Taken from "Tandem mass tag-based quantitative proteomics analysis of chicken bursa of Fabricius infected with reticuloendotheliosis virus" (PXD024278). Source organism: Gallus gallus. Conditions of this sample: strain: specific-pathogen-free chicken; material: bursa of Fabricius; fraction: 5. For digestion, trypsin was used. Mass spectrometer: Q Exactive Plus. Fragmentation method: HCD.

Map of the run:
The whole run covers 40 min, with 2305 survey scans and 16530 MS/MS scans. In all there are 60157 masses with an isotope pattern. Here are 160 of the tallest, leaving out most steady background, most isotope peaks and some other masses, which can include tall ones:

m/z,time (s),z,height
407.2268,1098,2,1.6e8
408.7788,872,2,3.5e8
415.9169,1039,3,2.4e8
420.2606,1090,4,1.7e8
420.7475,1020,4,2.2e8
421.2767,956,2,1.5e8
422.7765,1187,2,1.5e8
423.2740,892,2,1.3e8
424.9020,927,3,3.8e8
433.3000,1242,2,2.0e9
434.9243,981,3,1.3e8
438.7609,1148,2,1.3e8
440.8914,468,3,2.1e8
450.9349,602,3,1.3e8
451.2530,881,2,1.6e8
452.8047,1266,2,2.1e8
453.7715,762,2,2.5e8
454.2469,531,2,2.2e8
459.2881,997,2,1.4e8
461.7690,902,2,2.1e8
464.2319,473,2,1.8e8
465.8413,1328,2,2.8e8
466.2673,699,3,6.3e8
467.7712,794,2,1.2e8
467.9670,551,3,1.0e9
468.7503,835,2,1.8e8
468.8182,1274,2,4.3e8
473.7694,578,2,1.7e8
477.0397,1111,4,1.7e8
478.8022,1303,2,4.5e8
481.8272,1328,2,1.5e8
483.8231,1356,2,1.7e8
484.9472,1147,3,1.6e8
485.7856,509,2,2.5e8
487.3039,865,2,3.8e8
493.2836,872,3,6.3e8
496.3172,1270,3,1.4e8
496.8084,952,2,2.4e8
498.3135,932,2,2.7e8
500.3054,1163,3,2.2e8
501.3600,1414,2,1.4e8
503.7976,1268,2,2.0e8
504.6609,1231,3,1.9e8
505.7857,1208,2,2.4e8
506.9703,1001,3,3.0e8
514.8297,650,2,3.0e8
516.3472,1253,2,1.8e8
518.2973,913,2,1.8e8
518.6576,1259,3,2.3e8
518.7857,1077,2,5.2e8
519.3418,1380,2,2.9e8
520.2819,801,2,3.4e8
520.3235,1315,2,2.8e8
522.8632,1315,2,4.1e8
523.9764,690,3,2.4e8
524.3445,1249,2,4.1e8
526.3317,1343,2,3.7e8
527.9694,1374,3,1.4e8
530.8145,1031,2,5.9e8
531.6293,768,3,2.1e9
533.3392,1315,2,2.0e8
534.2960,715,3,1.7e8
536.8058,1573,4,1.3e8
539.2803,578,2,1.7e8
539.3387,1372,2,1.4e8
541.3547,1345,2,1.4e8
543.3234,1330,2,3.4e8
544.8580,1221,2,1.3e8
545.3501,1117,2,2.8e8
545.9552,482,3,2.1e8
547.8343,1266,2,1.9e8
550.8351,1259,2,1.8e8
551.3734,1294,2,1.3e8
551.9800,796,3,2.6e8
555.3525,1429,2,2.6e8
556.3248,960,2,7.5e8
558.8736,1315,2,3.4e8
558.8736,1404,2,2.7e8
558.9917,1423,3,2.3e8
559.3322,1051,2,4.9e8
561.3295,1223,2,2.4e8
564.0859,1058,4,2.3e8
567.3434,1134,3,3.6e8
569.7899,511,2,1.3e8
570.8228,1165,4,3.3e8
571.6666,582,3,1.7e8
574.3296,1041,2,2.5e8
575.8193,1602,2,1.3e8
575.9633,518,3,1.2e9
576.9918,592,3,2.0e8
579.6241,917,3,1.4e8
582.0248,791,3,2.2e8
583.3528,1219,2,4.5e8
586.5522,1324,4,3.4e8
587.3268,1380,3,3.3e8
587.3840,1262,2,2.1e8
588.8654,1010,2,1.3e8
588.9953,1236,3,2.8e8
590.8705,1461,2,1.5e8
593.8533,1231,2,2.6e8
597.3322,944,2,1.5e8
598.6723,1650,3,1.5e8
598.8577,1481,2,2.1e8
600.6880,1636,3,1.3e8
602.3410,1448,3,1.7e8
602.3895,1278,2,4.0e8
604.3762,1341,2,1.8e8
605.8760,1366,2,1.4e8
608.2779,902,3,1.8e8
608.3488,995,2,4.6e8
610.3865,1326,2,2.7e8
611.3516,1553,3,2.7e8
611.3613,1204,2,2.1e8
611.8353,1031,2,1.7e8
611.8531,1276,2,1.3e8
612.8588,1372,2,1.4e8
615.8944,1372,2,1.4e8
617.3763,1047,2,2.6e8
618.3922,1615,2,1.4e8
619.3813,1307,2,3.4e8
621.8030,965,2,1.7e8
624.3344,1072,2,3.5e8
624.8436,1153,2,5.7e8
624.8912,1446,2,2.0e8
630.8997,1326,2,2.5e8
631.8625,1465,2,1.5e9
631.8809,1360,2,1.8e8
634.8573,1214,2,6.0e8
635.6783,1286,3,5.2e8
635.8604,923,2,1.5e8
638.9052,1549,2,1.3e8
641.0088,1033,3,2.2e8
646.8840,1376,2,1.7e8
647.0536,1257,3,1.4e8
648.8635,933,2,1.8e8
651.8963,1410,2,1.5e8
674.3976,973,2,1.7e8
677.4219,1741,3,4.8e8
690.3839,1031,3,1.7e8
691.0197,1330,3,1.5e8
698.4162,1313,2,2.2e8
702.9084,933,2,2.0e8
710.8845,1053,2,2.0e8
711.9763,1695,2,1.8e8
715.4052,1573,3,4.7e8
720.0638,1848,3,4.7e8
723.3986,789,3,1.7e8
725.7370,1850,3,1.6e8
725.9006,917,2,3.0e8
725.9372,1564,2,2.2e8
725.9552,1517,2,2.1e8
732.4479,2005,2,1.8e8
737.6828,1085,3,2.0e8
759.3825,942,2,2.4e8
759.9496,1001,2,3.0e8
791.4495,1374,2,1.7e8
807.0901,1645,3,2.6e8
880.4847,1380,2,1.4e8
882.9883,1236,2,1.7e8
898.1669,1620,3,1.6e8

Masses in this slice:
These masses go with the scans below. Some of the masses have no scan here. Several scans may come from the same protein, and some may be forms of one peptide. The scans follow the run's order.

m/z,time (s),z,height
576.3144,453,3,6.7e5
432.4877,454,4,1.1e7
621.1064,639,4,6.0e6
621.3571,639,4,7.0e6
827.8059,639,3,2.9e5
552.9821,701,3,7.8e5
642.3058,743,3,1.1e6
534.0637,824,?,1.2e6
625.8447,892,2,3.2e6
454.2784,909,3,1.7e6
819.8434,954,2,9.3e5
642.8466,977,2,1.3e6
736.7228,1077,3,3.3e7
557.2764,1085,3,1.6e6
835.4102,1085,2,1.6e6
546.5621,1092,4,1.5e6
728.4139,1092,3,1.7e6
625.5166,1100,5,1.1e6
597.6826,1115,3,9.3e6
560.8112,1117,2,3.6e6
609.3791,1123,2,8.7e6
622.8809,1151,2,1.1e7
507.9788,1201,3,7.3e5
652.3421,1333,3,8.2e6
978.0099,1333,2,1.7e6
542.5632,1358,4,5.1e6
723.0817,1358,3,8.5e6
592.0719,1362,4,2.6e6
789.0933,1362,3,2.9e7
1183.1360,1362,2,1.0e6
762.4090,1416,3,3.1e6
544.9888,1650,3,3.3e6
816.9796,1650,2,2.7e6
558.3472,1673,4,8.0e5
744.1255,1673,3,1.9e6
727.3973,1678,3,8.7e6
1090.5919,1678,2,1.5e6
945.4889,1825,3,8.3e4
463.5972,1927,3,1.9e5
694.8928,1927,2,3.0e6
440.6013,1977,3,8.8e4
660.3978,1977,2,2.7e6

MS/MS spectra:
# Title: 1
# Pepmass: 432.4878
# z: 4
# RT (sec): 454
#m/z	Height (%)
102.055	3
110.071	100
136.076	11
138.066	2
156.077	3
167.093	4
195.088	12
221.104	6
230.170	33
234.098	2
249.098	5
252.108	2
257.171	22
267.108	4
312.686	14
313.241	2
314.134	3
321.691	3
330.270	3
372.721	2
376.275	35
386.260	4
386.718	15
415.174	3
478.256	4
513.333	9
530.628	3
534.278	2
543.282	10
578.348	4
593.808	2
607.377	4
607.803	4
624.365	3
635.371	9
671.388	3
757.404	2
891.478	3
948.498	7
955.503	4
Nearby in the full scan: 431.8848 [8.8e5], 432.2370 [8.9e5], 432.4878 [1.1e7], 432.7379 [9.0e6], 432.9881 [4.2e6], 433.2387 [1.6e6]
Annotated peaks: 102.055 immonium E; 110.071 immonium H; 136.076 immonium Y; 167.093 a_2; 195.088 b_2; 230.170 whole tag; 234.098 b_3-H2O; 249.098 int. EH-H2O; 252.108 b_3; 257.171 y_2++; 267.108 int. EH; 312.686 y_3-H2O++; 314.134 int. PTD; 321.691 y_3++; 376.275 y_1; 386.718 b_5++; 415.174 b_4; 478.256 y_6++; 513.333 y_2; 530.628 y_10+++; 534.278 b_8-H2O++; 543.282 b_8++; 578.348 int. GYK(tmt); 607.803 b_9++; 624.365 y_3-H2O; 635.371 int. GGYK(tmt); 671.388 int. K(tmt)PTD; 757.404 y_4; 955.503 y_6
Match: HGGYK(tmt)PTDEHK(tmt) - confident
Protein: Creatine kinase B-type (CKB, P05122)

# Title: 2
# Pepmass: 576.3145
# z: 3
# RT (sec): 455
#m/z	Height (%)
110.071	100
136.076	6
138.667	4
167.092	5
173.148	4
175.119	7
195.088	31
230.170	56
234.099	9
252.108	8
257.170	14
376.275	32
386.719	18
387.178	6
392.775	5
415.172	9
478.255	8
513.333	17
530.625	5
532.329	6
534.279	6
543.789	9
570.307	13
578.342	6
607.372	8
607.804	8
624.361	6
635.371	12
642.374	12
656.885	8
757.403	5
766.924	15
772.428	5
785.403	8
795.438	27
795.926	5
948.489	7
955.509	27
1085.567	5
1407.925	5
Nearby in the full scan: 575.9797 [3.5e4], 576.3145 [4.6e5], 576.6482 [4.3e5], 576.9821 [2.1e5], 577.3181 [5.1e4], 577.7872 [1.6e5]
Same neutral mass as scan 1, at another charge and at about the same time. Shared peaks include that scan's b_9++, y_1, y_2, y_2++, y_4, y_6, y_6++ and y_10+++.
Annotated peaks: 110.071 immonium H; 136.076 immonium Y; 167.092 a_2; 195.088 b_2; 230.170 whole tag; 234.099 b_3-H2O; 252.108 b_3; 257.170 y_2++; 376.275 y_1; 386.719 b_5++; 387.178 a_4; 415.172 b_4; 478.255 y_6++; 513.333 y_2; 530.625 y_10+++; 534.279 b_8-H2O++; 570.307 parent-H2O+++; 607.804 b_9++; 624.361 y_3-H2O; 635.371 int. GGYK(tmt); 642.374 y_3; 656.885 y_7++; 757.403 y_4; 766.924 y_9++; 772.428 b_5; 795.438 y_10++; 955.509 y_6; 1085.567 b_8
Match: HGGYK(tmt)PTDEHK(tmt) - confident
Protein: Creatine kinase B-type (CKB, P05122)

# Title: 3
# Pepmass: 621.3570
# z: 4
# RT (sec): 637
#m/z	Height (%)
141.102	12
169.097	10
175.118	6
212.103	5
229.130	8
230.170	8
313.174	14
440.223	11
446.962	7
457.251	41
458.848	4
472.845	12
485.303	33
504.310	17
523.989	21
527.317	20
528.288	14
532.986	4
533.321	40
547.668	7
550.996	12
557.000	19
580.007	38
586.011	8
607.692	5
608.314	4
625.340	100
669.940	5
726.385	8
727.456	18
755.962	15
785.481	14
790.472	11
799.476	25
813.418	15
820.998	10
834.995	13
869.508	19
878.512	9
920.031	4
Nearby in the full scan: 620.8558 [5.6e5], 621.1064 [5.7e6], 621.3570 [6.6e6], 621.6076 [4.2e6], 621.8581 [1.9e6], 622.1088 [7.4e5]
Annotated peaks: 141.102 int. PA-CO; 169.097 int. PA; 175.118 y_1; 212.103 int. PN; 229.130 y_4++; 230.170 whole tag; 313.174 y_6++; 440.223 y_4-NH3; 446.962 b_6+++; 457.251 y_4; 472.845 b_2++; 485.303 b_7+++; 504.310 b_8+++; 528.288 y_5; 533.321 b_9+++; 557.000 b_10+++; 586.011 b_11+++; 608.314 y_6-NH3; 625.340 y_6; 669.940 b_6++; 726.385 y_7; 727.456 b_7++; 755.962 b_8++; 790.472 b_9-H2O++; 799.476 b_9++; 813.418 y_8; 834.995 b_10++; 869.508 b_11-H2O++; 878.512 b_11++; 920.031 b_12-H2O++
Match: (tmt)-K(tmt)K(tmt)PPAEN(deam)GSASTPAPNAR isolated at M+1 - probable
Protein: Myosin light chain kinase, smooth muscle (Mylk, P11799)

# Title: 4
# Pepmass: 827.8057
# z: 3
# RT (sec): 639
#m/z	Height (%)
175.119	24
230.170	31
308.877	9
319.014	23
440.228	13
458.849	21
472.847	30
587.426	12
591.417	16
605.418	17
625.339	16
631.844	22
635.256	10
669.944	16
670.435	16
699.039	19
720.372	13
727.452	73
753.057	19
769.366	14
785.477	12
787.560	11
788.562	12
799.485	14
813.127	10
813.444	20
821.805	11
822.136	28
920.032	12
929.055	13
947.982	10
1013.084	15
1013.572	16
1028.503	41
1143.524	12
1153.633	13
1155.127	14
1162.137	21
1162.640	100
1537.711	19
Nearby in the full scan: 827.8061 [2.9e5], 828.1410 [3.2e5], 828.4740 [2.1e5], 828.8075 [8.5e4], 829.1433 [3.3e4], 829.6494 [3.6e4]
Annotated peaks: 175.119 y_1; 230.170 whole tag; 440.228 y_4-NH3; 472.847 b_2++; 587.426 b_1; 605.418 b_5++; 625.339 y_6; 669.944 b_6++; 727.452 b_7++; 769.366 y_16++; 799.485 b_9++; 821.805 parent-H2O+++; 822.136 parent-NH3+++; 920.032 b_12-H2O++; 929.055 b_12++; 947.982 y_17++; 1013.084 b_14++; 1028.503 y_11; 1143.524 y_12; 1537.711 y_16
Match: (tmt)-K(tmt)K(tmt)PPAEN(deam)GSASTPAPNAR - confident
Protein: Myosin light chain kinase, smooth muscle (Mylk, P11799)

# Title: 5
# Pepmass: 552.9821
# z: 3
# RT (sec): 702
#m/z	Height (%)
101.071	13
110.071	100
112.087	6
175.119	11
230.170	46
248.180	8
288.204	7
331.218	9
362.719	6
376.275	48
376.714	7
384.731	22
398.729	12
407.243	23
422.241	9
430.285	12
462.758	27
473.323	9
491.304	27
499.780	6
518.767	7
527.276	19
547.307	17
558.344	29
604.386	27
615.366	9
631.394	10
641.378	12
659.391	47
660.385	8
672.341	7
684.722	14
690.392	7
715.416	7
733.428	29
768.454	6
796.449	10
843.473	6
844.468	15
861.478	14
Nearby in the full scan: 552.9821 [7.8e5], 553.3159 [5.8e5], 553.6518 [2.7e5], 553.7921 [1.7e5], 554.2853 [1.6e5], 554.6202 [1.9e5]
Annotated peaks: 101.071 immonium Q; 110.071 immonium H; 230.170 whole tag; 331.218 b_1; 376.275 y_1; 398.729 b_5++; 422.241 y_5-H2O++; 430.285 b_2; 462.758 b_6++; 491.304 y_2; 499.780 y_6++; 518.767 b_7-NH3++; 527.276 b_7++; 547.307 parent-NH3+++; 558.344 b_3; 604.386 y_3; 631.394 a_4; 641.378 b_4-H2O; 659.391 b_4; 715.416 y_4-H2O; 733.428 y_4; 768.454 a_5; 796.449 b_5; 843.473 y_5-H2O; 844.468 y_5-NH3
Match: (tmt)-TVQTHQEIDK(tmt) - confident
Protein: Dickkopf-related protein 3 (DKK3, Q90839)

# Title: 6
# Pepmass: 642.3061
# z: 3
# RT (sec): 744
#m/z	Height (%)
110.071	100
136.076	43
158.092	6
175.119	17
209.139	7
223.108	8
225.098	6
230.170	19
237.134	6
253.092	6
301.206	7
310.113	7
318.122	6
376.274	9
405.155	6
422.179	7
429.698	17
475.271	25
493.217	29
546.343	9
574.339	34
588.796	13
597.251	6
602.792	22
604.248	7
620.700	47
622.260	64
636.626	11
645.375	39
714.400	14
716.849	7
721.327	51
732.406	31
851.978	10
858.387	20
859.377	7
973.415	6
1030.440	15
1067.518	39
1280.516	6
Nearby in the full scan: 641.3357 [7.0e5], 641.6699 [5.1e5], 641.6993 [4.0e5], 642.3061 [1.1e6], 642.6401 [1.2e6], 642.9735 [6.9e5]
Annotated peaks: 110.071 immonium H; 136.076 immonium Y; 158.092 y_1-NH3; 175.119 y_1; 209.139 int. HV-CO; 225.098 int. N(deam)H-CO; 230.170 whole tag; 237.134 int. HV; 253.092 int. N(deam)H; 301.206 b_1; 310.113 int. GN(deam)H; 318.122 y_2-NH3; 405.155 y_3-NH3; 422.179 y_3; 429.698 y_7++; 475.271 b_3; 493.217 y_4; 546.343 a_4; 574.339 b_4; 597.251 y_10++; 602.792 b_10++; 604.248 y_5-H2O; 622.260 y_5; 636.626 parent-NH3+++; 645.375 b_5; 714.400 b_6-H2O; 716.849 b_12++; 721.327 y_6; 732.406 b_6; 858.387 y_7; 973.415 y_8; 1030.440 y_9; 1067.518 b_9
Match: (tmt)-ASSVASYGN(deam)HVEASC(cam)R - confident
Protein: Coronin (RCJMB04_5k5, Q5ZLL2)

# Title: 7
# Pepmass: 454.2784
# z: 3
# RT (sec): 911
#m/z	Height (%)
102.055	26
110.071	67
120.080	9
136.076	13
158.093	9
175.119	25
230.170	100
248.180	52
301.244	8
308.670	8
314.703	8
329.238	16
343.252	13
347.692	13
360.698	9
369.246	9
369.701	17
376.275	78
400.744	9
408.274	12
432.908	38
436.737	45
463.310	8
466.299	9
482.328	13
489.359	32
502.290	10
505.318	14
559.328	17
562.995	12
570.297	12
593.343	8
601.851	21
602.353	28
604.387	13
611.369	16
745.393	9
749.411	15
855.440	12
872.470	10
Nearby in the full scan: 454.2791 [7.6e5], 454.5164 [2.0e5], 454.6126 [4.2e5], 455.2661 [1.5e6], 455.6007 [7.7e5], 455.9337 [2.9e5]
Annotated peaks: 102.055 immonium E; 230.170 whole tag; 314.703 b_3++; 376.275 y_1; 436.737 b_5++; 482.328 b_2-NH3; 489.359 y_2; 604.387 y_3; 611.369 b_3-NH3; 855.440 b_5-NH3; 872.470 b_5
Match: (tmt)-RLEEDLK(tmt) - likely; (tmt)-RLEEDIK(tmt) - unlikely
Protein: Phosphatidylinositol 3-kinase regulatory subunit alpha (PIK3R1, A0A3Q3ACS4)

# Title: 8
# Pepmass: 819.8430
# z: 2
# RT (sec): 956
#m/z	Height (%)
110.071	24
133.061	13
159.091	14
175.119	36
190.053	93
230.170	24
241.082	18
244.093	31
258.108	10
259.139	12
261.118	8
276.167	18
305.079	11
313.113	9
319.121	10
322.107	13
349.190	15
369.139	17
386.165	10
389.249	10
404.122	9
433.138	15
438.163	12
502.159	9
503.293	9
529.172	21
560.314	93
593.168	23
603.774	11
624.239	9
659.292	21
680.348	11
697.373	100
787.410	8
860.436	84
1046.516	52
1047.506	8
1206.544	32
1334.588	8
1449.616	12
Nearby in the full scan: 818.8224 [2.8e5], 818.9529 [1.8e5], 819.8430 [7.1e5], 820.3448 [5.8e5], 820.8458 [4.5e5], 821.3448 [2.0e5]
Annotated peaks: 110.071 immonium H; 159.091 immonium W; 175.119 y_1; 190.053 b_1; 241.082 b_2-CH4SO; 244.093 int. DQ; 259.139 y_2-NH3; 276.167 y_2; 305.079 b_2; 349.190 y_6++; 369.139 b_3-CH4SO; 389.249 y_3; 404.122 int. DQC(cam); 433.138 b_3; 503.293 y_4; 529.172 b_4-CH4SO; 560.314 y_5; 593.168 b_4; 603.774 y_9++; 659.292 y_10-NH3++; 680.348 y_6-NH3; 697.373 y_6; 860.436 y_7; 1046.516 y_8; 1206.544 y_9
Match: (ac)-M(ox)DQC(cam)WYHGNITR - confident
Protein: phosphatidylinositol-3,4,5-trisphosphate 5-phosphatase (INPP5D, A0A8V0ZTL7)

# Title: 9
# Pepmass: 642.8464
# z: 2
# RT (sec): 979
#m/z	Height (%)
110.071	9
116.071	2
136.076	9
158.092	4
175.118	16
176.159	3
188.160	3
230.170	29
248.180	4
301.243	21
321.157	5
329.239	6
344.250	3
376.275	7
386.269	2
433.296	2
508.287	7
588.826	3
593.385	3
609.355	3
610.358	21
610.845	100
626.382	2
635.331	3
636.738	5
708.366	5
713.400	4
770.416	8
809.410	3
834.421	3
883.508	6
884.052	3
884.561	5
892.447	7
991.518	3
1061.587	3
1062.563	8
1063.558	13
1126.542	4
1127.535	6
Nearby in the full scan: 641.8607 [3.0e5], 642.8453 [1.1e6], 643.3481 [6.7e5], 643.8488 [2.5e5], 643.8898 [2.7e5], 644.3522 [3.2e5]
Annotated peaks: 136.076 immonium Y; 158.092 y_1-NH3; 175.118 y_1; 230.170 whole tag; 301.243 a_1; 321.157 y_2-NH3; 329.239 b_1; 508.287 y_4; 610.845 parent-CH4SO++; 708.366 y_6; 713.400 b_5-CH4SO; 809.410 y_7; 834.421 b_6; 883.508 b_7-CH4SO; 892.447 y_8-CH4SO
Match: (tmt)-VM(ox)TAEGLYR - confident
Protein: Vav guanine nucleotide exchange factor 1 (LOC107050724, A0A8V0XJF3)

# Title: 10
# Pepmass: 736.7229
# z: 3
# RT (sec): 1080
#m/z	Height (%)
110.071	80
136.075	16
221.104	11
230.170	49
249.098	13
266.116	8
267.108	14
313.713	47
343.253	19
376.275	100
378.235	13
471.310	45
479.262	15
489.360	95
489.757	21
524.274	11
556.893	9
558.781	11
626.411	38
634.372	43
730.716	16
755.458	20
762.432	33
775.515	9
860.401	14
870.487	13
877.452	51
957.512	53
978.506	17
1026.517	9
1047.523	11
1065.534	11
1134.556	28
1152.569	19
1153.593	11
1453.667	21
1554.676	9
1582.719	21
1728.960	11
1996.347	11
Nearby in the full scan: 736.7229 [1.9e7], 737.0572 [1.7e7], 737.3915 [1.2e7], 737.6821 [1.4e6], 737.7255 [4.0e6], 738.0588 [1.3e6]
Annotated peaks: 110.071 immonium H; 136.075 immonium Y; 230.170 whole tag; 249.098 int. EH-H2O; 267.108 int. EH; 313.713 y_3++; 343.253 b_1; 376.275 y_1; 378.235 y_4++; 471.310 b_2; 479.262 y_6++; 489.360 y_2; 626.411 y_3; 634.372 b_3; 730.716 parent-H2O+++; 755.458 y_4; 762.432 b_4; 860.401 b_13++; 870.487 y_5; 877.452 b_5; 957.512 y_6; 978.506 b_6; 1047.523 b_7-H2O; 1065.534 b_7; 1134.556 b_8-H2O; 1152.569 b_8; 1582.719 b_12
Match: (tmt)-LQYQDTSSVSDEHLK(tmt) - confident
Protein: phosphatidylinositol-3,4,5-trisphosphate 5-phosphatase (INPP5D, A0A8V0ZTL7)

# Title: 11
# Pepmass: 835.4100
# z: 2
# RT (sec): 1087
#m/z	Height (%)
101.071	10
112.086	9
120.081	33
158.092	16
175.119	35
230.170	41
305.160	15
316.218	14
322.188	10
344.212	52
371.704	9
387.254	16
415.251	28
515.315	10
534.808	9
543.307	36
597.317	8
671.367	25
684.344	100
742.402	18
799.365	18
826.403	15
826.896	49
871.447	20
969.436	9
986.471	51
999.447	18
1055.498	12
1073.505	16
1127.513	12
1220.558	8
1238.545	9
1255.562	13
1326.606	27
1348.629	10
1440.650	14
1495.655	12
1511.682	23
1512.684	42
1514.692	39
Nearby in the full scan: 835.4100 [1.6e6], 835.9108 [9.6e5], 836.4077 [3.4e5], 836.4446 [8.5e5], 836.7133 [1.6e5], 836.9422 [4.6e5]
Annotated peaks: 101.071 immonium Q; 112.086 immonium R-NH3; 120.081 immonium F; 158.092 y_1-NH3; 175.119 y_1; 230.170 whole tag; 305.160 y_2-NH3; 316.218 a_1; 322.188 y_2; 344.212 b_1; 387.254 a_2; 415.251 b_2; 515.315 a_3; 543.307 b_3; 597.317 y_4; 671.367 b_4; 684.344 y_5; 742.402 b_5; 799.365 y_6; 826.403 parent-H2O++; 826.896 parent-NH3++; 871.447 b_6; 969.436 b_7-NH3; 986.471 b_7; 999.447 y_8; 1055.498 b_8-H2O; 1073.505 b_8; 1127.513 y_9; 1220.558 b_9; 1238.545 y_10-NH3; 1255.562 y_10; 1326.606 y_11; 1348.629 b_10
Match: (tmt)-NAQQAEDSFQFR - confident
Protein: Chondroitin sulfate proteoglycan 4 (CSPG4, A0A8V0ZIB9)

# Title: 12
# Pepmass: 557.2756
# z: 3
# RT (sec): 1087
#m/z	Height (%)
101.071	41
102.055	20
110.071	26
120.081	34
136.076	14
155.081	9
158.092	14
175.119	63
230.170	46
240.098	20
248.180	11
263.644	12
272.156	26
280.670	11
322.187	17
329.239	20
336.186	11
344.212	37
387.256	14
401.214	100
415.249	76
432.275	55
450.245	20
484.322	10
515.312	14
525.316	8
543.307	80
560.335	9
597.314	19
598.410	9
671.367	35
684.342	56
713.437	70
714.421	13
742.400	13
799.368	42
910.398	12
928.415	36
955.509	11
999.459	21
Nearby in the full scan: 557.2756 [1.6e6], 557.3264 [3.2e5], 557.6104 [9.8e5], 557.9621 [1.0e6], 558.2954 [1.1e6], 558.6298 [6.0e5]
The same neutral mass as scan 11, at another charge and at about the same time. The peaks in common include that scan's b_4, b_5, y_1, y_2, y_4, y_5, y_6 and y_8.
Annotated peaks: 101.071 immonium Q; 102.055 immonium E; 120.081 immonium F; 158.092 y_1-NH3; 175.119 y_1; 230.170 whole tag; 322.187 y_2; 344.212 b_1; 387.256 a_2; 415.249 b_2; 450.245 y_3; 515.312 a_3; 543.307 b_3; 597.314 y_4; 671.367 b_4; 684.342 y_5; 742.400 b_5; 799.368 y_6; 910.398 y_7-H2O; 928.415 y_7; 999.459 y_8
Match: (tmt)-NAQQAEDSFQFR - confident
Protein: Chondroitin sulfate proteoglycan 4 (CSPG4, A0A8V0ZIB9)

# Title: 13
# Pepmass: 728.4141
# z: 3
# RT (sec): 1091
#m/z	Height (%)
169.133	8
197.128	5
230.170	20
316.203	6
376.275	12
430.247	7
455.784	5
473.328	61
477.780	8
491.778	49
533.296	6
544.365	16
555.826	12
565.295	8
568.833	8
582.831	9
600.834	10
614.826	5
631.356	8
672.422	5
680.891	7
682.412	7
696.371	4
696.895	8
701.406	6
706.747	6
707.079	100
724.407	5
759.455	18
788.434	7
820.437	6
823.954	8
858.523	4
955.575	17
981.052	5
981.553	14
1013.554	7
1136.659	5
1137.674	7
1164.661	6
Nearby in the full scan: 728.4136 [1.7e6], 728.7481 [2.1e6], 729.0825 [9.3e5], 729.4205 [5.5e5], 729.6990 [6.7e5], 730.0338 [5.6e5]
Annotated peaks: 169.133 int. VP-CO; 197.128 int. VP; 230.170 whole tag; 376.275 y_1; 430.247 b_2; 473.328 y_2; 491.778 b_7++; 544.365 y_3; 565.295 b_8++; 614.826 b_9++; 672.422 y_4; 682.412 b_4-NH3; 707.079 parent-CH4SO+++; 759.455 y_5; 820.437 b_13++; 858.523 y_6; 955.575 y_7; 1137.674 y_9-CH4SO; 1164.661 b_9-CH4SO
Match: (tmt)-AELRPADM(ox)VPVSQAPK(tmt) - confident
Protein: Coronin (RCJMB04_5k5, Q5ZLL2)

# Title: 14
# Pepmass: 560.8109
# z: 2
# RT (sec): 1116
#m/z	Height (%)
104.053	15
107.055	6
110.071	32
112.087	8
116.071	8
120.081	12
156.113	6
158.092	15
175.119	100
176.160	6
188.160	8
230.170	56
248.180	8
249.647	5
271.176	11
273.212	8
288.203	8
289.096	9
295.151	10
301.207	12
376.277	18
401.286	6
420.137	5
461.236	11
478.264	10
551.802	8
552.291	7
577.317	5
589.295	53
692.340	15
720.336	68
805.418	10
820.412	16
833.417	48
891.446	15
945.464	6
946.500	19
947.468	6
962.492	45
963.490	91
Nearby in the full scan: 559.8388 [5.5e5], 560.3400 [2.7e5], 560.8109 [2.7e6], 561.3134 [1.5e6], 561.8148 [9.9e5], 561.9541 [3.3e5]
Annotated peaks: 104.053 immonium M; 112.087 immonium R-NH3; 158.092 y_1-NH3; 175.119 y_1; 230.170 whole tag; 271.176 y_2-NH3; 273.212 a_1; 288.203 y_2; 289.096 int. C(cam)Q; 301.207 b_1; 401.286 y_3; 420.137 int. C(cam)QM; 461.236 b_2; 551.802 parent-H2O++; 552.291 parent-NH3++; 589.295 b_3; 692.340 a_4; 720.336 b_4; 820.412 y_6; 833.417 b_5; 946.500 b_6
Match: (tmt)-AC(cam)QMLLR - confident
Protein: Vav guanine nucleotide exchange factor 1 (LOC107050724, A0A8V0XJF3)

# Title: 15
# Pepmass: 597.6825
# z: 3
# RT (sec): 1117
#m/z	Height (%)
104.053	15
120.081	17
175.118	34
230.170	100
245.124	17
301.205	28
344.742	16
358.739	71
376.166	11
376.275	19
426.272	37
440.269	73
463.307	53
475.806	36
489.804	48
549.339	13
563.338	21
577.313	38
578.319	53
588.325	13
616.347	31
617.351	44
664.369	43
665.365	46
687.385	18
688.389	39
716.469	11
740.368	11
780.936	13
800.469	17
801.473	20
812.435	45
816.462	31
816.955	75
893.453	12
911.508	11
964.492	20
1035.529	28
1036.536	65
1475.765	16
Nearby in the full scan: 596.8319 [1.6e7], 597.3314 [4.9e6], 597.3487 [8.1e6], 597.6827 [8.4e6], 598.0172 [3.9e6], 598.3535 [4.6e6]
Annotated peaks: 120.081 immonium F; 230.170 whole tag; 358.739 b_2++; 376.275 y_1; 440.269 b_3++; 463.307 y_2; 489.804 b_4++; 563.338 b_5++; 664.369 b_7++; 665.365 y_4; 716.469 b_2; 812.435 y_5; 911.508 y_6
Match: (tmt)-K(tmt)EYVFSDSK(tmt) isolated at M+1 - confident
Protein: phosphatidylinositol-3,4,5-trisphosphate 5-phosphatase (INPP5D, A0A8V0ZTL7)

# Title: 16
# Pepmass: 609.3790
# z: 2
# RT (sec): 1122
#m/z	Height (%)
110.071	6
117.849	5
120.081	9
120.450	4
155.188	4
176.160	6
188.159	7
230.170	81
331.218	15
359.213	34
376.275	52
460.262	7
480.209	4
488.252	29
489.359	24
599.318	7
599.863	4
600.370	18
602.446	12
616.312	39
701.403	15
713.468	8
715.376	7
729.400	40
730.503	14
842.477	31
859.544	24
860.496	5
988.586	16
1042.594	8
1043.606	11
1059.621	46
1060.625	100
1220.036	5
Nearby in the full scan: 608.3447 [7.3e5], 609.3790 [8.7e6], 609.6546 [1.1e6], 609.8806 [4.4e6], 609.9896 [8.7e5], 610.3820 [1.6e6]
Annotated peaks: 230.170 whole tag; 331.218 a_1; 359.213 b_1; 376.275 y_1; 489.359 y_2; 600.370 parent-H2O++; 602.446 y_3; 616.312 b_4; 701.403 a_5; 729.400 b_5; 842.477 b_6; 859.544 y_6
Match: (tmt)-EDAAILK(tmt) - unlikely
Protein: Tax1 binding protein 1 (TAX1BP1, A0A8V0XBD0), if the peptide is right

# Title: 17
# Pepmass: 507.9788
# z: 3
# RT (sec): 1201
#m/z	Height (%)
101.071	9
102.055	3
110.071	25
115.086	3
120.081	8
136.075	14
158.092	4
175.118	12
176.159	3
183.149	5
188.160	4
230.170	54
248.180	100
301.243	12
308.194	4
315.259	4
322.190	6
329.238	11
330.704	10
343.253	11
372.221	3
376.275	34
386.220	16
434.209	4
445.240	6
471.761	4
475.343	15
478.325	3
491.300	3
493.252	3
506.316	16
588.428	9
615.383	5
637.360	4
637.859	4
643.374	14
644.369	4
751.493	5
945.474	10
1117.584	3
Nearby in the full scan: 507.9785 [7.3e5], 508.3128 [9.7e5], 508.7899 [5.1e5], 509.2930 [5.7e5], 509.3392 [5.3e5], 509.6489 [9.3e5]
Annotated peaks: 101.071 immonium Q; 110.071 immonium H; 136.075 immonium Y; 230.170 whole tag; 315.259 a_1; 322.190 b_3++; 343.253 b_1; 376.275 y_1; 386.220 b_4++; 475.343 y_2; 478.325 a_2; 506.316 b_2; 588.428 y_3; 615.383 a_3; 643.374 b_3; 751.493 y_4
Match: (tmt)-LYHQYLVK(tmt) - confident
Protein: F-box DNA helicase 1 (FBH1, F1ND48)

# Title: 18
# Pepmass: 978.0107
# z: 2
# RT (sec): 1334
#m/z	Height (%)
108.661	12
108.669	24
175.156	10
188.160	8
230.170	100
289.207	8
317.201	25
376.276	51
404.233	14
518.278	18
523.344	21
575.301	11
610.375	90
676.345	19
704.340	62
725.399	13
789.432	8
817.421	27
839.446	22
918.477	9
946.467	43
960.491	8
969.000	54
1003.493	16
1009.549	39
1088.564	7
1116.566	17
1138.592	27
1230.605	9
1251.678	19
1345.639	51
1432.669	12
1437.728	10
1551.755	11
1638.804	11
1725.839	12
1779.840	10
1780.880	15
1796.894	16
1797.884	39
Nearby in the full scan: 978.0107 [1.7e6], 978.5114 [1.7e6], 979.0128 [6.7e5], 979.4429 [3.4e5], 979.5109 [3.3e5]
Annotated peaks: 230.170 whole tag; 289.207 a_1; 317.201 b_1; 376.276 y_1; 404.233 b_2; 518.278 b_3; 523.344 y_2; 575.301 b_4; 610.375 y_3; 676.345 a_5; 704.340 b_5; 725.399 y_4; 789.432 a_6; 817.421 b_6; 839.446 y_5; 946.467 b_7; 969.000 parent-H2O++; 1003.493 b_8; 1009.549 y_7; 1116.566 b_9; 1138.592 y_8; 1230.605 b_10; 1251.678 y_9; 1345.639 b_11; 1432.669 b_12; 1437.728 y_11; 1551.755 y_12; 1638.804 y_13
Match: (tmt)-SSNGEIEGLNDSFK(tmt) - confident
Protein: Acidic leucine-rich nuclear phosphoprotein 32 family member E (ANP32E, Q5F4A3)

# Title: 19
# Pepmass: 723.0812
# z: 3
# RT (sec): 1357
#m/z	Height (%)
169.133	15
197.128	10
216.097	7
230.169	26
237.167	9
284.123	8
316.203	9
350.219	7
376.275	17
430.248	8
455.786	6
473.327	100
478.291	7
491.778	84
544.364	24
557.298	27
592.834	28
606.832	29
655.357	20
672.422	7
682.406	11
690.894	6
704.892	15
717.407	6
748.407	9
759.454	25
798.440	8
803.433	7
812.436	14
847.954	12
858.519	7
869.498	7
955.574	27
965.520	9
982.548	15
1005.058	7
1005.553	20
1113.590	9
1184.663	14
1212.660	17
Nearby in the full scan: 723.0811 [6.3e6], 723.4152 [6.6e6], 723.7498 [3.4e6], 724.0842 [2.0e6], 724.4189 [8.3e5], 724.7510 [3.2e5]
Compared with scan 13, the neutral mass is about 16.00 Da lighter. The peaks in common include that scan's b_7++, y_1, y_2, y_3, y_4, y_5, y_6 and y_7. Shifted by that mass, divided by the ion's charge: scan 13's b_8++ to 557.298, b_9++ to 606.832, b_13++ to 812.436.
Annotated peaks: 169.133 int. VP-CO; 197.128 int. VP; 216.097 int. SQ; 230.169 whole tag; 237.167 y_2++; 284.123 int. PAD; 350.219 b_4++; 376.275 y_1; 430.248 b_2; 473.327 y_2; 478.291 y_7++; 491.778 b_7++; 544.364 y_3; 557.298 b_8++; 606.832 b_9++; 655.357 b_10++; 672.422 y_4; 682.406 b_4-NH3; 704.892 b_11++; 717.407 parent-NH3+++; 748.407 b_12++; 759.454 y_5; 803.433 b_13-H2O++; 812.436 b_13++; 847.954 b_14++; 858.519 y_6; 869.498 y_14++; 955.574 y_7; 965.520 b_7-NH3; 982.548 b_7; 1113.590 b_8; 1184.663 a_9; 1212.660 b_9
Match: (tmt)-AELRPADMVPVSQAPK(tmt) - confident
Protein: Coronin (RCJMB04_5k5, Q5ZLL2)

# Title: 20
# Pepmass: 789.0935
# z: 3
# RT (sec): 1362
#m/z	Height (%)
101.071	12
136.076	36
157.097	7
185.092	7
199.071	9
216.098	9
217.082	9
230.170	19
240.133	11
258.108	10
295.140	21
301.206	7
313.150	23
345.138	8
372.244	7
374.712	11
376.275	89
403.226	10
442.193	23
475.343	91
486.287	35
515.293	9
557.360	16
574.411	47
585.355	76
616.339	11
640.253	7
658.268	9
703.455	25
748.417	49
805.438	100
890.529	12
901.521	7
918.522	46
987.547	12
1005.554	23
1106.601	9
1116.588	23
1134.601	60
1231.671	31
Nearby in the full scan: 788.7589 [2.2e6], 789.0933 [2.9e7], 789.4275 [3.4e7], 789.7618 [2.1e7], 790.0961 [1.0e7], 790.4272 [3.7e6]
Annotated peaks: 101.071 immonium Q; 136.076 immonium Y; 157.097 int. PS-CO; 185.092 int. PS; 199.071 int. SE-H2O; 216.098 int. SQ; 217.082 int. SE; 230.170 whole tag; 258.108 int. QE; 295.140 int. PSQ-H2O; 301.206 b_1; 313.150 int. PSQ; 345.138 int. SQE; 372.244 b_2; 376.275 y_1; 442.193 int. EPSQ; 475.343 y_2; 486.287 b_3; 515.293 y_7-H2O++; 557.360 a_4; 574.411 y_3; 585.355 b_4; 616.339 y_9++; 658.268 int. PSQESE; 703.455 y_4; 748.417 b_5; 805.438 b_6; 890.529 a_7; 901.521 y_6-H2O; 918.522 b_7; 987.547 b_8-H2O; 1005.554 b_8; 1106.601 a_9; 1116.588 b_9-H2O; 1134.601 b_9
Match: (tmt)-AANVYGISEPSQESEVVK(tmt) - confident
Protein: Myosin light chain kinase, smooth muscle (Mylk, P11799)

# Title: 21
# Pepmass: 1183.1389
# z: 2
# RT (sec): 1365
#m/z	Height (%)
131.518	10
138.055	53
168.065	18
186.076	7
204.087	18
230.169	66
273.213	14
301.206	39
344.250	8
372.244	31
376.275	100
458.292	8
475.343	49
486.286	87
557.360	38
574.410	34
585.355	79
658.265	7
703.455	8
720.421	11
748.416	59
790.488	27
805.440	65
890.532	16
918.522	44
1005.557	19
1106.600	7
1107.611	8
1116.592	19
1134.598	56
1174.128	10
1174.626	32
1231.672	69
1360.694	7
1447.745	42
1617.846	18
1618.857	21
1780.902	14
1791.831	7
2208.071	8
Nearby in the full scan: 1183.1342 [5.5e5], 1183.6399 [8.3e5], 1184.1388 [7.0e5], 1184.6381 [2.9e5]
The same neutral mass as scan 20, in a different charge state and at about the same time. Recurring here: that scan's b_6, b_7, b_8, b_9, y_1, y_2, y_3 and y_4.
Annotated peaks: 230.169 whole tag; 273.213 a_1; 301.206 b_1; 344.250 a_2; 372.244 b_2; 376.275 y_1; 458.292 a_3; 475.343 y_2; 486.286 b_3; 557.360 a_4; 574.410 y_3; 585.355 b_4; 658.265 int. PSQESE; 703.455 y_4; 720.421 a_5; 748.416 b_5; 790.488 y_5; 805.440 b_6; 890.532 a_7; 918.522 b_7; 1005.557 b_8; 1106.600 a_9; 1107.611 a_9 iso1; 1116.592 b_9-H2O; 1134.598 b_9; 1174.128 parent-H2O++; 1174.626 parent-NH3++; 1447.745 y_11; 1617.846 y_13; 1618.857 y_13 iso1; 1780.902 y_14
Match: (tmt)-AANVYGISEPSQESEVVK(tmt) - confident
Protein: Myosin light chain kinase, smooth muscle (Mylk, P11799)

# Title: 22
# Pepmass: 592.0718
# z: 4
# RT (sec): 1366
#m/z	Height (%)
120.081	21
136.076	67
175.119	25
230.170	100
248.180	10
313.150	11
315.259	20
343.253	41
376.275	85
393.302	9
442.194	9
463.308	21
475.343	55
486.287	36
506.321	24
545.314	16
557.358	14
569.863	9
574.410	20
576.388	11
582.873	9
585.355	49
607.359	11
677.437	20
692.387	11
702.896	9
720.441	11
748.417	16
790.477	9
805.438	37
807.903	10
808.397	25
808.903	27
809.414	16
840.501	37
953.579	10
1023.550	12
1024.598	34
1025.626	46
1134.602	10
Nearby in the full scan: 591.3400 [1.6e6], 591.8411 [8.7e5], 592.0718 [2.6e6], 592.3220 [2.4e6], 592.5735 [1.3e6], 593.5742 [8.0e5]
The same neutral mass as scan 20, at another charge and at about the same time. The peaks in common include scan 20's b_3, b_4, b_5, b_6, b_9, y_1, y_2 and y_3.
Annotated peaks: 136.076 immonium Y; 230.170 whole tag; 313.150 int. PSQ; 376.275 y_1; 442.194 int. EPSQ; 475.343 y_2; 486.287 b_3; 557.358 a_4; 574.410 y_3; 585.355 b_4; 748.417 b_5; 805.438 b_6; 1134.602 b_9
Match: (tmt)-AANVYGISEPSQESEVVK(tmt) - confident
Protein: Myosin light chain kinase, smooth muscle (Mylk, P11799)

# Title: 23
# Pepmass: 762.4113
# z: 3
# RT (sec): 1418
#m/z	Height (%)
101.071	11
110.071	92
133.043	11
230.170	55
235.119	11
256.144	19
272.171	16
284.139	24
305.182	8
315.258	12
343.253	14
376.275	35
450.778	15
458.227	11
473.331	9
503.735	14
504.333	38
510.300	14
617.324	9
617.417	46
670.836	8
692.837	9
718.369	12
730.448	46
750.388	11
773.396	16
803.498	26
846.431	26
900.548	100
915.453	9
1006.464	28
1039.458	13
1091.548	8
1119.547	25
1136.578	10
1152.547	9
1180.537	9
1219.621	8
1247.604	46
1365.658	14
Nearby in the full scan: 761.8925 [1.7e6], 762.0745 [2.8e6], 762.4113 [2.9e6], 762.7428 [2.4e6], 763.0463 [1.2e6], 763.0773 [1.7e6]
Annotated peaks: 101.071 immonium Q; 110.071 immonium H; 133.043 immonium C(cam); 230.170 whole tag; 235.119 int. HP; 256.144 int. PW-CO; 284.139 int. PW; 315.258 a_1; 343.253 b_1; 376.275 y_1; 450.778 y_5++; 504.333 y_2; 617.324 b_3; 617.417 y_3; 692.837 b_9++; 718.369 b_4; 803.498 y_4; 846.431 b_5; 900.548 y_5; 1006.464 b_6; 1091.548 a_7; 1119.547 b_7; 1247.604 b_8
Match: (tmt)-LNC(cam)TQC(cam)LQHPWLQK(tmt) isolated at M+1 - confident
Protein: Myosin light chain kinase, smooth muscle (Mylk, P11799)

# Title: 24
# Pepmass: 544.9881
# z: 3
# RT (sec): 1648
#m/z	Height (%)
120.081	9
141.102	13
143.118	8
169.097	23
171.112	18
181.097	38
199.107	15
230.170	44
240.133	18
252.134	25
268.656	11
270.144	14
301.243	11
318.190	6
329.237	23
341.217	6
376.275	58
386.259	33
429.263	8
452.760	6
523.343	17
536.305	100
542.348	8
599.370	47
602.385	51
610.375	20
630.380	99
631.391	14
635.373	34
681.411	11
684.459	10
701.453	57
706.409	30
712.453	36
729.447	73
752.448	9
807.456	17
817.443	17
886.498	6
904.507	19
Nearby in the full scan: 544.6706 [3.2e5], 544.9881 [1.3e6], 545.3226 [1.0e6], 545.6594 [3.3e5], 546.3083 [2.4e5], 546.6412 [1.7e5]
Annotated peaks: 120.081 immonium F; 143.118 int. AV-CO; 171.112 int. AV; 181.097 int. PT-H2O; 199.107 int. PT; 230.170 whole tag; 252.134 int. PTA-H2O; 268.656 y_2++; 270.144 int. PTA; 301.243 a_1; 318.190 y_3++; 329.237 b_1; 376.275 y_1; 386.259 b_2; 452.760 y_6++; 536.305 y_2; 602.385 a_4; 630.380 b_4; 635.373 y_3; 701.453 a_5; 706.409 y_4; 729.447 b_5; 807.456 y_5; 886.498 y_6-H2O; 904.507 y_6
Match: (tmt)-VGPFVPTAVC(cam)K(tmt) - confident
Protein: Secreted phosphoprotein 24 (SPP2, Q710A0)

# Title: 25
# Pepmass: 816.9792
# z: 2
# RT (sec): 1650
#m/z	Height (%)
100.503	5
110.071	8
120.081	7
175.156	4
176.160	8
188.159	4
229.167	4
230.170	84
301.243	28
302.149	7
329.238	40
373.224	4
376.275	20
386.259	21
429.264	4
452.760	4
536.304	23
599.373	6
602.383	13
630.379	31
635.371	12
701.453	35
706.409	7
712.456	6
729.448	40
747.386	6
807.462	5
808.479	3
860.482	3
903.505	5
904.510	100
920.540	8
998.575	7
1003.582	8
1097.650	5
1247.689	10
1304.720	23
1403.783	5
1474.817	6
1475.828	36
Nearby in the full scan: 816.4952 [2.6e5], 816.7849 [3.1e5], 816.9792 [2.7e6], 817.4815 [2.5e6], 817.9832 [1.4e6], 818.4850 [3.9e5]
Same neutral mass as scan 24, at another charge and at about the same time. Recurring here: that scan's b_5, y_1, y_2, y_3, y_4, y_5, y_6 and y_6++.
Annotated peaks: 120.081 immonium F; 230.170 whole tag; 301.243 a_1; 302.149 int. GPF; 329.238 b_1; 376.275 y_1; 386.259 b_2; 452.760 y_6++; 536.304 y_2; 602.383 a_4; 630.379 b_4; 635.371 y_3; 701.453 a_5; 706.409 y_4; 729.448 b_5; 807.462 y_5; 904.510 y_6; 998.575 b_8; 1003.582 y_7; 1097.650 b_9; 1247.689 y_9; 1304.720 y_10
Match: (tmt)-VGPFVPTAVC(cam)K(tmt) - confident
Protein: Secreted phosphoprotein 24 (SPP2, Q710A0)

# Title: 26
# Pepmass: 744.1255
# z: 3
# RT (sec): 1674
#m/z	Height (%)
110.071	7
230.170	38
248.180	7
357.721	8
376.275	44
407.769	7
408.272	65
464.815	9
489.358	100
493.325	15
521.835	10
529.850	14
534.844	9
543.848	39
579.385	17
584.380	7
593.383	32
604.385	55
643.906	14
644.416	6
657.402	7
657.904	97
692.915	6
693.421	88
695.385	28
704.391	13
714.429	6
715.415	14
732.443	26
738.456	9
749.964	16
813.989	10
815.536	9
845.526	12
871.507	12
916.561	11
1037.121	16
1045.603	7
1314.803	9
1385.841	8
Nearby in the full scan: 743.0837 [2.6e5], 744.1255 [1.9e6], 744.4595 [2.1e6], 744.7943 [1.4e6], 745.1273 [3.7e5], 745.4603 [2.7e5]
Annotated peaks: 230.170 whole tag; 376.275 y_1; 408.272 b_3++; 464.815 b_4++; 489.358 y_2; 493.325 b_5++; 534.844 b_6-H2O++; 543.848 b_6++; 584.380 b_7-H2O++; 593.383 b_7++; 604.385 y_3; 657.904 b_8++; 693.421 b_9++; 714.429 y_4-H2O; 715.415 y_4-NH3; 732.443 y_4; 749.964 b_10++; 813.989 b_11++; 815.536 b_3; 845.526 y_5; 871.507 b_12++; 916.561 y_6; 1045.603 y_7; 1314.803 b_8; 1385.841 b_9
Match: (tmt)-IK(tmt)DLGTVEALQN(deam)LK(tmt) - confident
Protein: Acidic leucine-rich nuclear phosphoprotein 32 family member E (ANP32E, Q5F4A3)

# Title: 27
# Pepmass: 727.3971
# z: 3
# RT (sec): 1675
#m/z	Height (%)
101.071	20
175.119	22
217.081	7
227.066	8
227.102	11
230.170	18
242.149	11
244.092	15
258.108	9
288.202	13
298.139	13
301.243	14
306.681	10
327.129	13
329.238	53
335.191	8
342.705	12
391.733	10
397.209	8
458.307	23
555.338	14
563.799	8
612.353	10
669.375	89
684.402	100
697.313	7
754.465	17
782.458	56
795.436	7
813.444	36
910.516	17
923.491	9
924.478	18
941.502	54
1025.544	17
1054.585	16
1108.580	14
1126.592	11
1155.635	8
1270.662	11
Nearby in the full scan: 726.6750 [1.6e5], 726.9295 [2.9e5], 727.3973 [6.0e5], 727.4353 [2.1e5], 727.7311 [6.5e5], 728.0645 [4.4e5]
Annotated peaks: 101.071 immonium Q; 175.119 y_1; 217.081 int. DT; 227.102 int. PE; 230.170 whole tag; 242.149 int. LQ; 244.092 int. QD; 258.108 int. QE; 288.202 y_2; 298.139 int. PEA; 301.243 a_1; 329.238 b_1; 342.705 y_6++; 397.209 int. PEAV; 458.307 y_4; 555.338 b_3; 612.353 b_4; 669.375 b_5; 684.402 y_6; 754.465 a_6; 782.458 b_6; 795.436 y_7-H2O; 813.444 y_7; 910.516 b_7; 923.491 y_8-H2O; 924.478 y_8-NH3; 941.502 y_8; 1025.544 b_8; 1054.585 y_9; 1108.580 b_9-H2O; 1126.592 b_9; 1155.635 y_10; 1270.662 y_11
Match: (tmt)-VPEGGLQDTLQEPEAVLR - confident
Protein: Coronin (RCJMB04_5k5, Q5ZLL2)

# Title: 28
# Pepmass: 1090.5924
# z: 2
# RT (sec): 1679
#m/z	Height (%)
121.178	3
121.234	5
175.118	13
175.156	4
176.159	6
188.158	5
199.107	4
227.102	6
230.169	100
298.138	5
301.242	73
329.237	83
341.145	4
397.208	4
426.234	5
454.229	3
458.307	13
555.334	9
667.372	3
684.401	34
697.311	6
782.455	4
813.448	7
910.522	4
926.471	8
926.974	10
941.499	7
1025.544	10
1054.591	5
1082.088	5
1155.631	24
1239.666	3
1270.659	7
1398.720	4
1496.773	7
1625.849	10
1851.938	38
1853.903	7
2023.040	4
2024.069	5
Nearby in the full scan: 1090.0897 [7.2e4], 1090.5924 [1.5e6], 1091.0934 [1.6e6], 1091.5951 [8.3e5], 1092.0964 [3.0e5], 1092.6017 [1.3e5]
Same neutral mass as scan 27, in a different charge state and at about the same time. The peaks in common include that scan's y_1, y_4, y_6, y_7, y_8, y_9, y_10 and y_11.
Annotated peaks: 175.118 y_1; 199.107 int. PE-CO; 227.102 int. PE; 230.169 whole tag; 298.138 int. PEA; 301.242 a_1; 329.237 b_1; 341.145 int. PEGG; 397.208 int. PEAV; 454.229 int. PEGGL; 458.307 y_4; 555.334 b_3; 667.372 y_6-NH3; 684.401 y_6; 782.455 b_6; 813.448 y_7; 910.522 b_7; 926.471 y_17++; 926.974 y_17++ iso1; 941.499 y_8; 1025.544 b_8; 1054.591 y_9; 1155.631 y_10; 1239.666 b_10; 1270.659 y_11; 1398.720 y_12; 1496.773 b_12; 1625.849 y_15; 1851.938 y_17
Match: (tmt)-VPEGGLQDTLQEPEAVLR - confident
Protein: Coronin (RCJMB04_5k5, Q5ZLL2)

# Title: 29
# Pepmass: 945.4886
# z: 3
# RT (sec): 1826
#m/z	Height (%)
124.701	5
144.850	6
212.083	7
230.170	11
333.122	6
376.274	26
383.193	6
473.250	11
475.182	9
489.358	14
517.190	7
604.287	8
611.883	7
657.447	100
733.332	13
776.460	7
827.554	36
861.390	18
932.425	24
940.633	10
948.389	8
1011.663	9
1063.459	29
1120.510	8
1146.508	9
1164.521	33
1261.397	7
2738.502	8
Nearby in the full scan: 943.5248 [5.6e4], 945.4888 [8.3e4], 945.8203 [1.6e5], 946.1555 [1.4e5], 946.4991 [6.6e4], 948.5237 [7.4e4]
Annotated peaks: 230.170 whole tag; 333.122 int. M(ox)AN; 376.274 y_1; 473.250 b_2; 475.182 int. PTEM(ox); 489.358 y_2; 604.287 b_3; 657.447 y_4; 733.332 b_4; 827.554 y_6; 861.390 b_5; 932.425 b_6; 940.633 y_7; 1011.663 y_8; 1063.459 b_7; 1146.508 b_8-H2O; 1164.521 b_8
Match: (tmt)-QDMEQAMTPTEM(ox)ANALGLPALK(tmt) - confident
Protein: ADP ribosylation factor like GTPase 1 (ARL1, A0A8V0YC61)

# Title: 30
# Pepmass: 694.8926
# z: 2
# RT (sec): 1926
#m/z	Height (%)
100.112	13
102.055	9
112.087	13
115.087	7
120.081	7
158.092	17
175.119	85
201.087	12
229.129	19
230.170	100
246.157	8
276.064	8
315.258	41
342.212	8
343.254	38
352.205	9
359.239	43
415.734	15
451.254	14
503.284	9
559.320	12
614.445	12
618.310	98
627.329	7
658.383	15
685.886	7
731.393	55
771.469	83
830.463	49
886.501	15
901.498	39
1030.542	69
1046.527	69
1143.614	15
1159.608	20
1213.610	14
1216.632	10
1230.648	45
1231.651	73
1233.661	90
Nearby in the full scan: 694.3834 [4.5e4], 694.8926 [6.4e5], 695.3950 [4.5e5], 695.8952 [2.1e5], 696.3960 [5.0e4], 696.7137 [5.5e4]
Annotated peaks: 102.055 immonium E; 112.087 immonium R-NH3; 158.092 y_1-NH3; 175.119 y_1; 201.087 int. AE; 229.129 y_2-NH3; 230.170 whole tag; 246.157 y_2; 276.064 int. C(cam)D; 315.258 a_1; 342.212 y_3-NH3; 343.254 b_1; 359.239 y_3; 503.284 b_2; 559.320 y_5; 618.310 b_3; 658.383 y_6; 685.886 parent-H2O++; 731.393 b_4; 771.469 y_7; 830.463 b_5; 886.501 y_8; 901.498 b_6; 1030.542 b_7; 1046.527 y_9
Match: (tmt)-IC(cam)DIVAELAR - confident
Protein: Importin-5 (IPO5, A0A8V0XP15)

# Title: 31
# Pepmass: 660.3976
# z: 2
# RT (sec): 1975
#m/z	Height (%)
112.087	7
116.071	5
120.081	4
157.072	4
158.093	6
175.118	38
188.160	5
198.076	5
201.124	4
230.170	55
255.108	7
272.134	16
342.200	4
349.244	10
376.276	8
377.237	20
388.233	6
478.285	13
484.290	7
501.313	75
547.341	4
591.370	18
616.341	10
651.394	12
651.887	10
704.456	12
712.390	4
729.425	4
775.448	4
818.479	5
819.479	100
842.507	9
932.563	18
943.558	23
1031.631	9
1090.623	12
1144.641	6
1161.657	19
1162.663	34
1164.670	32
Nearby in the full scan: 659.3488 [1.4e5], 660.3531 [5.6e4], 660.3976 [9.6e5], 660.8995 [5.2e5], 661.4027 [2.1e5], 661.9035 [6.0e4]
Annotated peaks: 112.087 immonium R-NH3; 120.081 immonium F; 158.093 y_1-NH3; 175.118 y_1; 230.170 whole tag; 272.134 y_2-NH3; 342.200 int. LLD; 349.244 a_1; 377.237 b_1; 388.233 y_3; 478.285 b_2; 484.290 y_4-NH3; 501.313 y_4; 591.370 b_3; 616.341 y_5; 651.394 parent-H2O++; 651.887 parent-NH3++; 704.456 b_4; 729.425 y_6; 819.479 b_5; 842.507 y_7; 932.563 b_6; 943.558 y_8; 1031.631 b_7
Match: (tmt)-FTLLDIVNR - confident
Protein: Chondroitin sulfate proteoglycan 4 (CSPG4, A0A8V0ZIB9)

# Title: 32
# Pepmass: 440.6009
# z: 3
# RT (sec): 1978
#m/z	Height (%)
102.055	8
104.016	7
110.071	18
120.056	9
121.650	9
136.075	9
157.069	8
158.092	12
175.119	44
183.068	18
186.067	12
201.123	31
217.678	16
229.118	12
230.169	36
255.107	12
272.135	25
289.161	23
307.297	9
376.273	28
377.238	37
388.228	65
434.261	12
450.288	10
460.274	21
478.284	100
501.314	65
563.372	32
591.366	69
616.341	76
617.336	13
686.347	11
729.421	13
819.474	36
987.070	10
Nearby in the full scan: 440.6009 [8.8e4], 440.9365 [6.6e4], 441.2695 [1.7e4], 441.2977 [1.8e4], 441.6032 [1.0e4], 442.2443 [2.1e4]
Same neutral mass as scan 31, at another charge and at about the same time. The peaks in common include that scan's b_2, b_3, b_5, y_1, y_3, y_4, y_5 and y_6.
Annotated peaks: 158.092 y_1-NH3; 175.119 y_1; 201.123 int. LD-CO; 229.118 int. LD; 230.169 whole tag; 272.135 y_2-NH3; 289.161 y_2; 377.238 b_1; 388.228 y_3; 450.288 a_2; 460.274 b_2-H2O; 478.284 b_2; 501.314 y_4; 563.372 a_3; 591.366 b_3; 616.341 y_5; 729.421 y_6; 819.474 b_5
Match: (tmt)-FTLLDIVNR - confident
Protein: Chondroitin sulfate proteoglycan 4 (CSPG4, A0A8V0ZIB9)

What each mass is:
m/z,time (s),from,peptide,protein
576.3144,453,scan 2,HGGYK(tmt)PTDEHK(tmt),CKB
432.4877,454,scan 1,HGGYK(tmt)PTDEHK(tmt),CKB
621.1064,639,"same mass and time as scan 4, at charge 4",(tmt)-K(tmt)K(tmt)PPAEN(deam)GSASTPAPNAR,Mylk
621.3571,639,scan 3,(tmt)-K(tmt)K(tmt)PPAEN(deam)GSASTPAPNAR isolated at M+1,Mylk
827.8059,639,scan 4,(tmt)-K(tmt)K(tmt)PPAEN(deam)GSASTPAPNAR,Mylk
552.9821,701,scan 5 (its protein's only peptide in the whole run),(tmt)-TVQTHQEIDK(tmt),DKK3 (rests on one peptide)
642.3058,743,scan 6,(tmt)-ASSVASYGN(deam)HVEASC(cam)R,Coronin (Q5ZLL2)
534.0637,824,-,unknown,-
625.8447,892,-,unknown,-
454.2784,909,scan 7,(tmt)-RLEEDLK(tmt) (I or L uncertain),PIK3R1
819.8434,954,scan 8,(ac)-M(ox)DQC(cam)WYHGNITR,INPP5D
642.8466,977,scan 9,(tmt)-VM(ox)TAEGLYR,Vav guanine nucleotide exchange factor 1 (A0A8V0XJF3)
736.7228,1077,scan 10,(tmt)-LQYQDTSSVSDEHLK(tmt),INPP5D
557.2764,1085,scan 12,(tmt)-NAQQAEDSFQFR,CSPG4
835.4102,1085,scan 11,(tmt)-NAQQAEDSFQFR,CSPG4
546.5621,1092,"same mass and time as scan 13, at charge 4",(tmt)-AELRPADM(ox)VPVSQAPK(tmt),Coronin (Q5ZLL2)
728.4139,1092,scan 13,(tmt)-AELRPADM(ox)VPVSQAPK(tmt),Coronin (Q5ZLL2)
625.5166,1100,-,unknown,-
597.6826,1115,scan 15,(tmt)-K(tmt)EYVFSDSK(tmt) isolated at M+1,INPP5D
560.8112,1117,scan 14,(tmt)-AC(cam)QMLLR,Vav guanine nucleotide exchange factor 1 (A0A8V0XJF3)
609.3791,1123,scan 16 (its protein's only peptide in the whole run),(tmt)-EDAAILK(tmt) (only a guess),"TAX1BP1, if the peptide is right (rests on one peptide)"
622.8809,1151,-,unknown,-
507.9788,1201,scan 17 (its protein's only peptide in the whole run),(tmt)-LYHQYLVK(tmt),FBH1 (rests on one peptide)
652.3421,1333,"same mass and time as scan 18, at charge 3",(tmt)-SSNGEIEGLNDSFK(tmt),ANP32E
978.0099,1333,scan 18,(tmt)-SSNGEIEGLNDSFK(tmt),ANP32E
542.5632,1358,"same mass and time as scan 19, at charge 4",(tmt)-AELRPADMVPVSQAPK(tmt),Coronin (Q5ZLL2)
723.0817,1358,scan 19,(tmt)-AELRPADMVPVSQAPK(tmt),Coronin (Q5ZLL2)
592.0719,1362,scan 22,(tmt)-AANVYGISEPSQESEVVK(tmt),Mylk
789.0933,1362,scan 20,(tmt)-AANVYGISEPSQESEVVK(tmt),Mylk
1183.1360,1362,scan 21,(tmt)-AANVYGISEPSQESEVVK(tmt),Mylk
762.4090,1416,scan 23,(tmt)-LNC(cam)TQC(cam)LQHPWLQK(tmt) isolated at M+1,Mylk
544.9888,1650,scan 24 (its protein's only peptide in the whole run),(tmt)-VGPFVPTAVC(cam)K(tmt),SPP2 (rests on one peptide)
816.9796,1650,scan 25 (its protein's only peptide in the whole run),(tmt)-VGPFVPTAVC(cam)K(tmt),SPP2 (rests on one peptide)
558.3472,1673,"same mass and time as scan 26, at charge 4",(tmt)-IK(tmt)DLGTVEALQN(deam)LK(tmt),ANP32E
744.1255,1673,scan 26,(tmt)-IK(tmt)DLGTVEALQN(deam)LK(tmt),ANP32E
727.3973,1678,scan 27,(tmt)-VPEGGLQDTLQEPEAVLR,Coronin (Q5ZLL2)
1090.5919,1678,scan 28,(tmt)-VPEGGLQDTLQEPEAVLR,Coronin (Q5ZLL2)
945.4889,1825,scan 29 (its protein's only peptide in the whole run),(tmt)-QDMEQAMTPTEM(ox)ANALGLPALK(tmt),ARL1 (rests on one peptide)
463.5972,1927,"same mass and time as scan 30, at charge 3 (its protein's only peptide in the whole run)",(tmt)-IC(cam)DIVAELAR,IPO5 (rests on one peptide)
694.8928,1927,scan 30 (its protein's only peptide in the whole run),(tmt)-IC(cam)DIVAELAR,IPO5 (rests on one peptide)
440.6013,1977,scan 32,(tmt)-FTLLDIVNR,CSPG4
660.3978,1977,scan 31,(tmt)-FTLLDIVNR,CSPG4

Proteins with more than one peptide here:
- Scans 3, 4, 20, 21, 22 and 23: 3 peptides of Myosin light chain kinase, smooth muscle (Mylk, P11799). These scans cover residues 1001-1018, 1393-1410 and 1697-1710 of its 1906 residues.
- Scans 6, 13, 19, 27 and 28: 3 peptides of Coronin (RCJMB04_5k5, Q5ZLL2). These scans cover residues 28-43, 572-589 and 853-868 of its 923 residues.
- Scans 8, 10 and 15: 3 peptides of phosphatidylinositol-3,4,5-trisphosphate 5-phosphatase (INPP5D, A0A8V0ZTL7). These scans cover residues 1-12, 167-181 and 370-378 of its 1214 residues.
- Scans 9 and 14: 2 peptides of Vav guanine nucleotide exchange factor 1 (LOC107050724, A0A8V0XJF3). These scans cover residues 531-537 and 708-716 of its 830 residues.
- Scans 11, 12, 31 and 32: 2 peptides of Chondroitin sulfate proteoglycan 4 (CSPG4, A0A8V0ZIB9). These scans cover residues 509-517 and 878-889 of its 2345 residues.
- Scans 18 and 26: 2 peptides of Acidic leucine-rich nuclear phosphoprotein 32 family member E (ANP32E, Q5F4A3). These scans cover residues 29-42 and 100-113 of its 256 residues.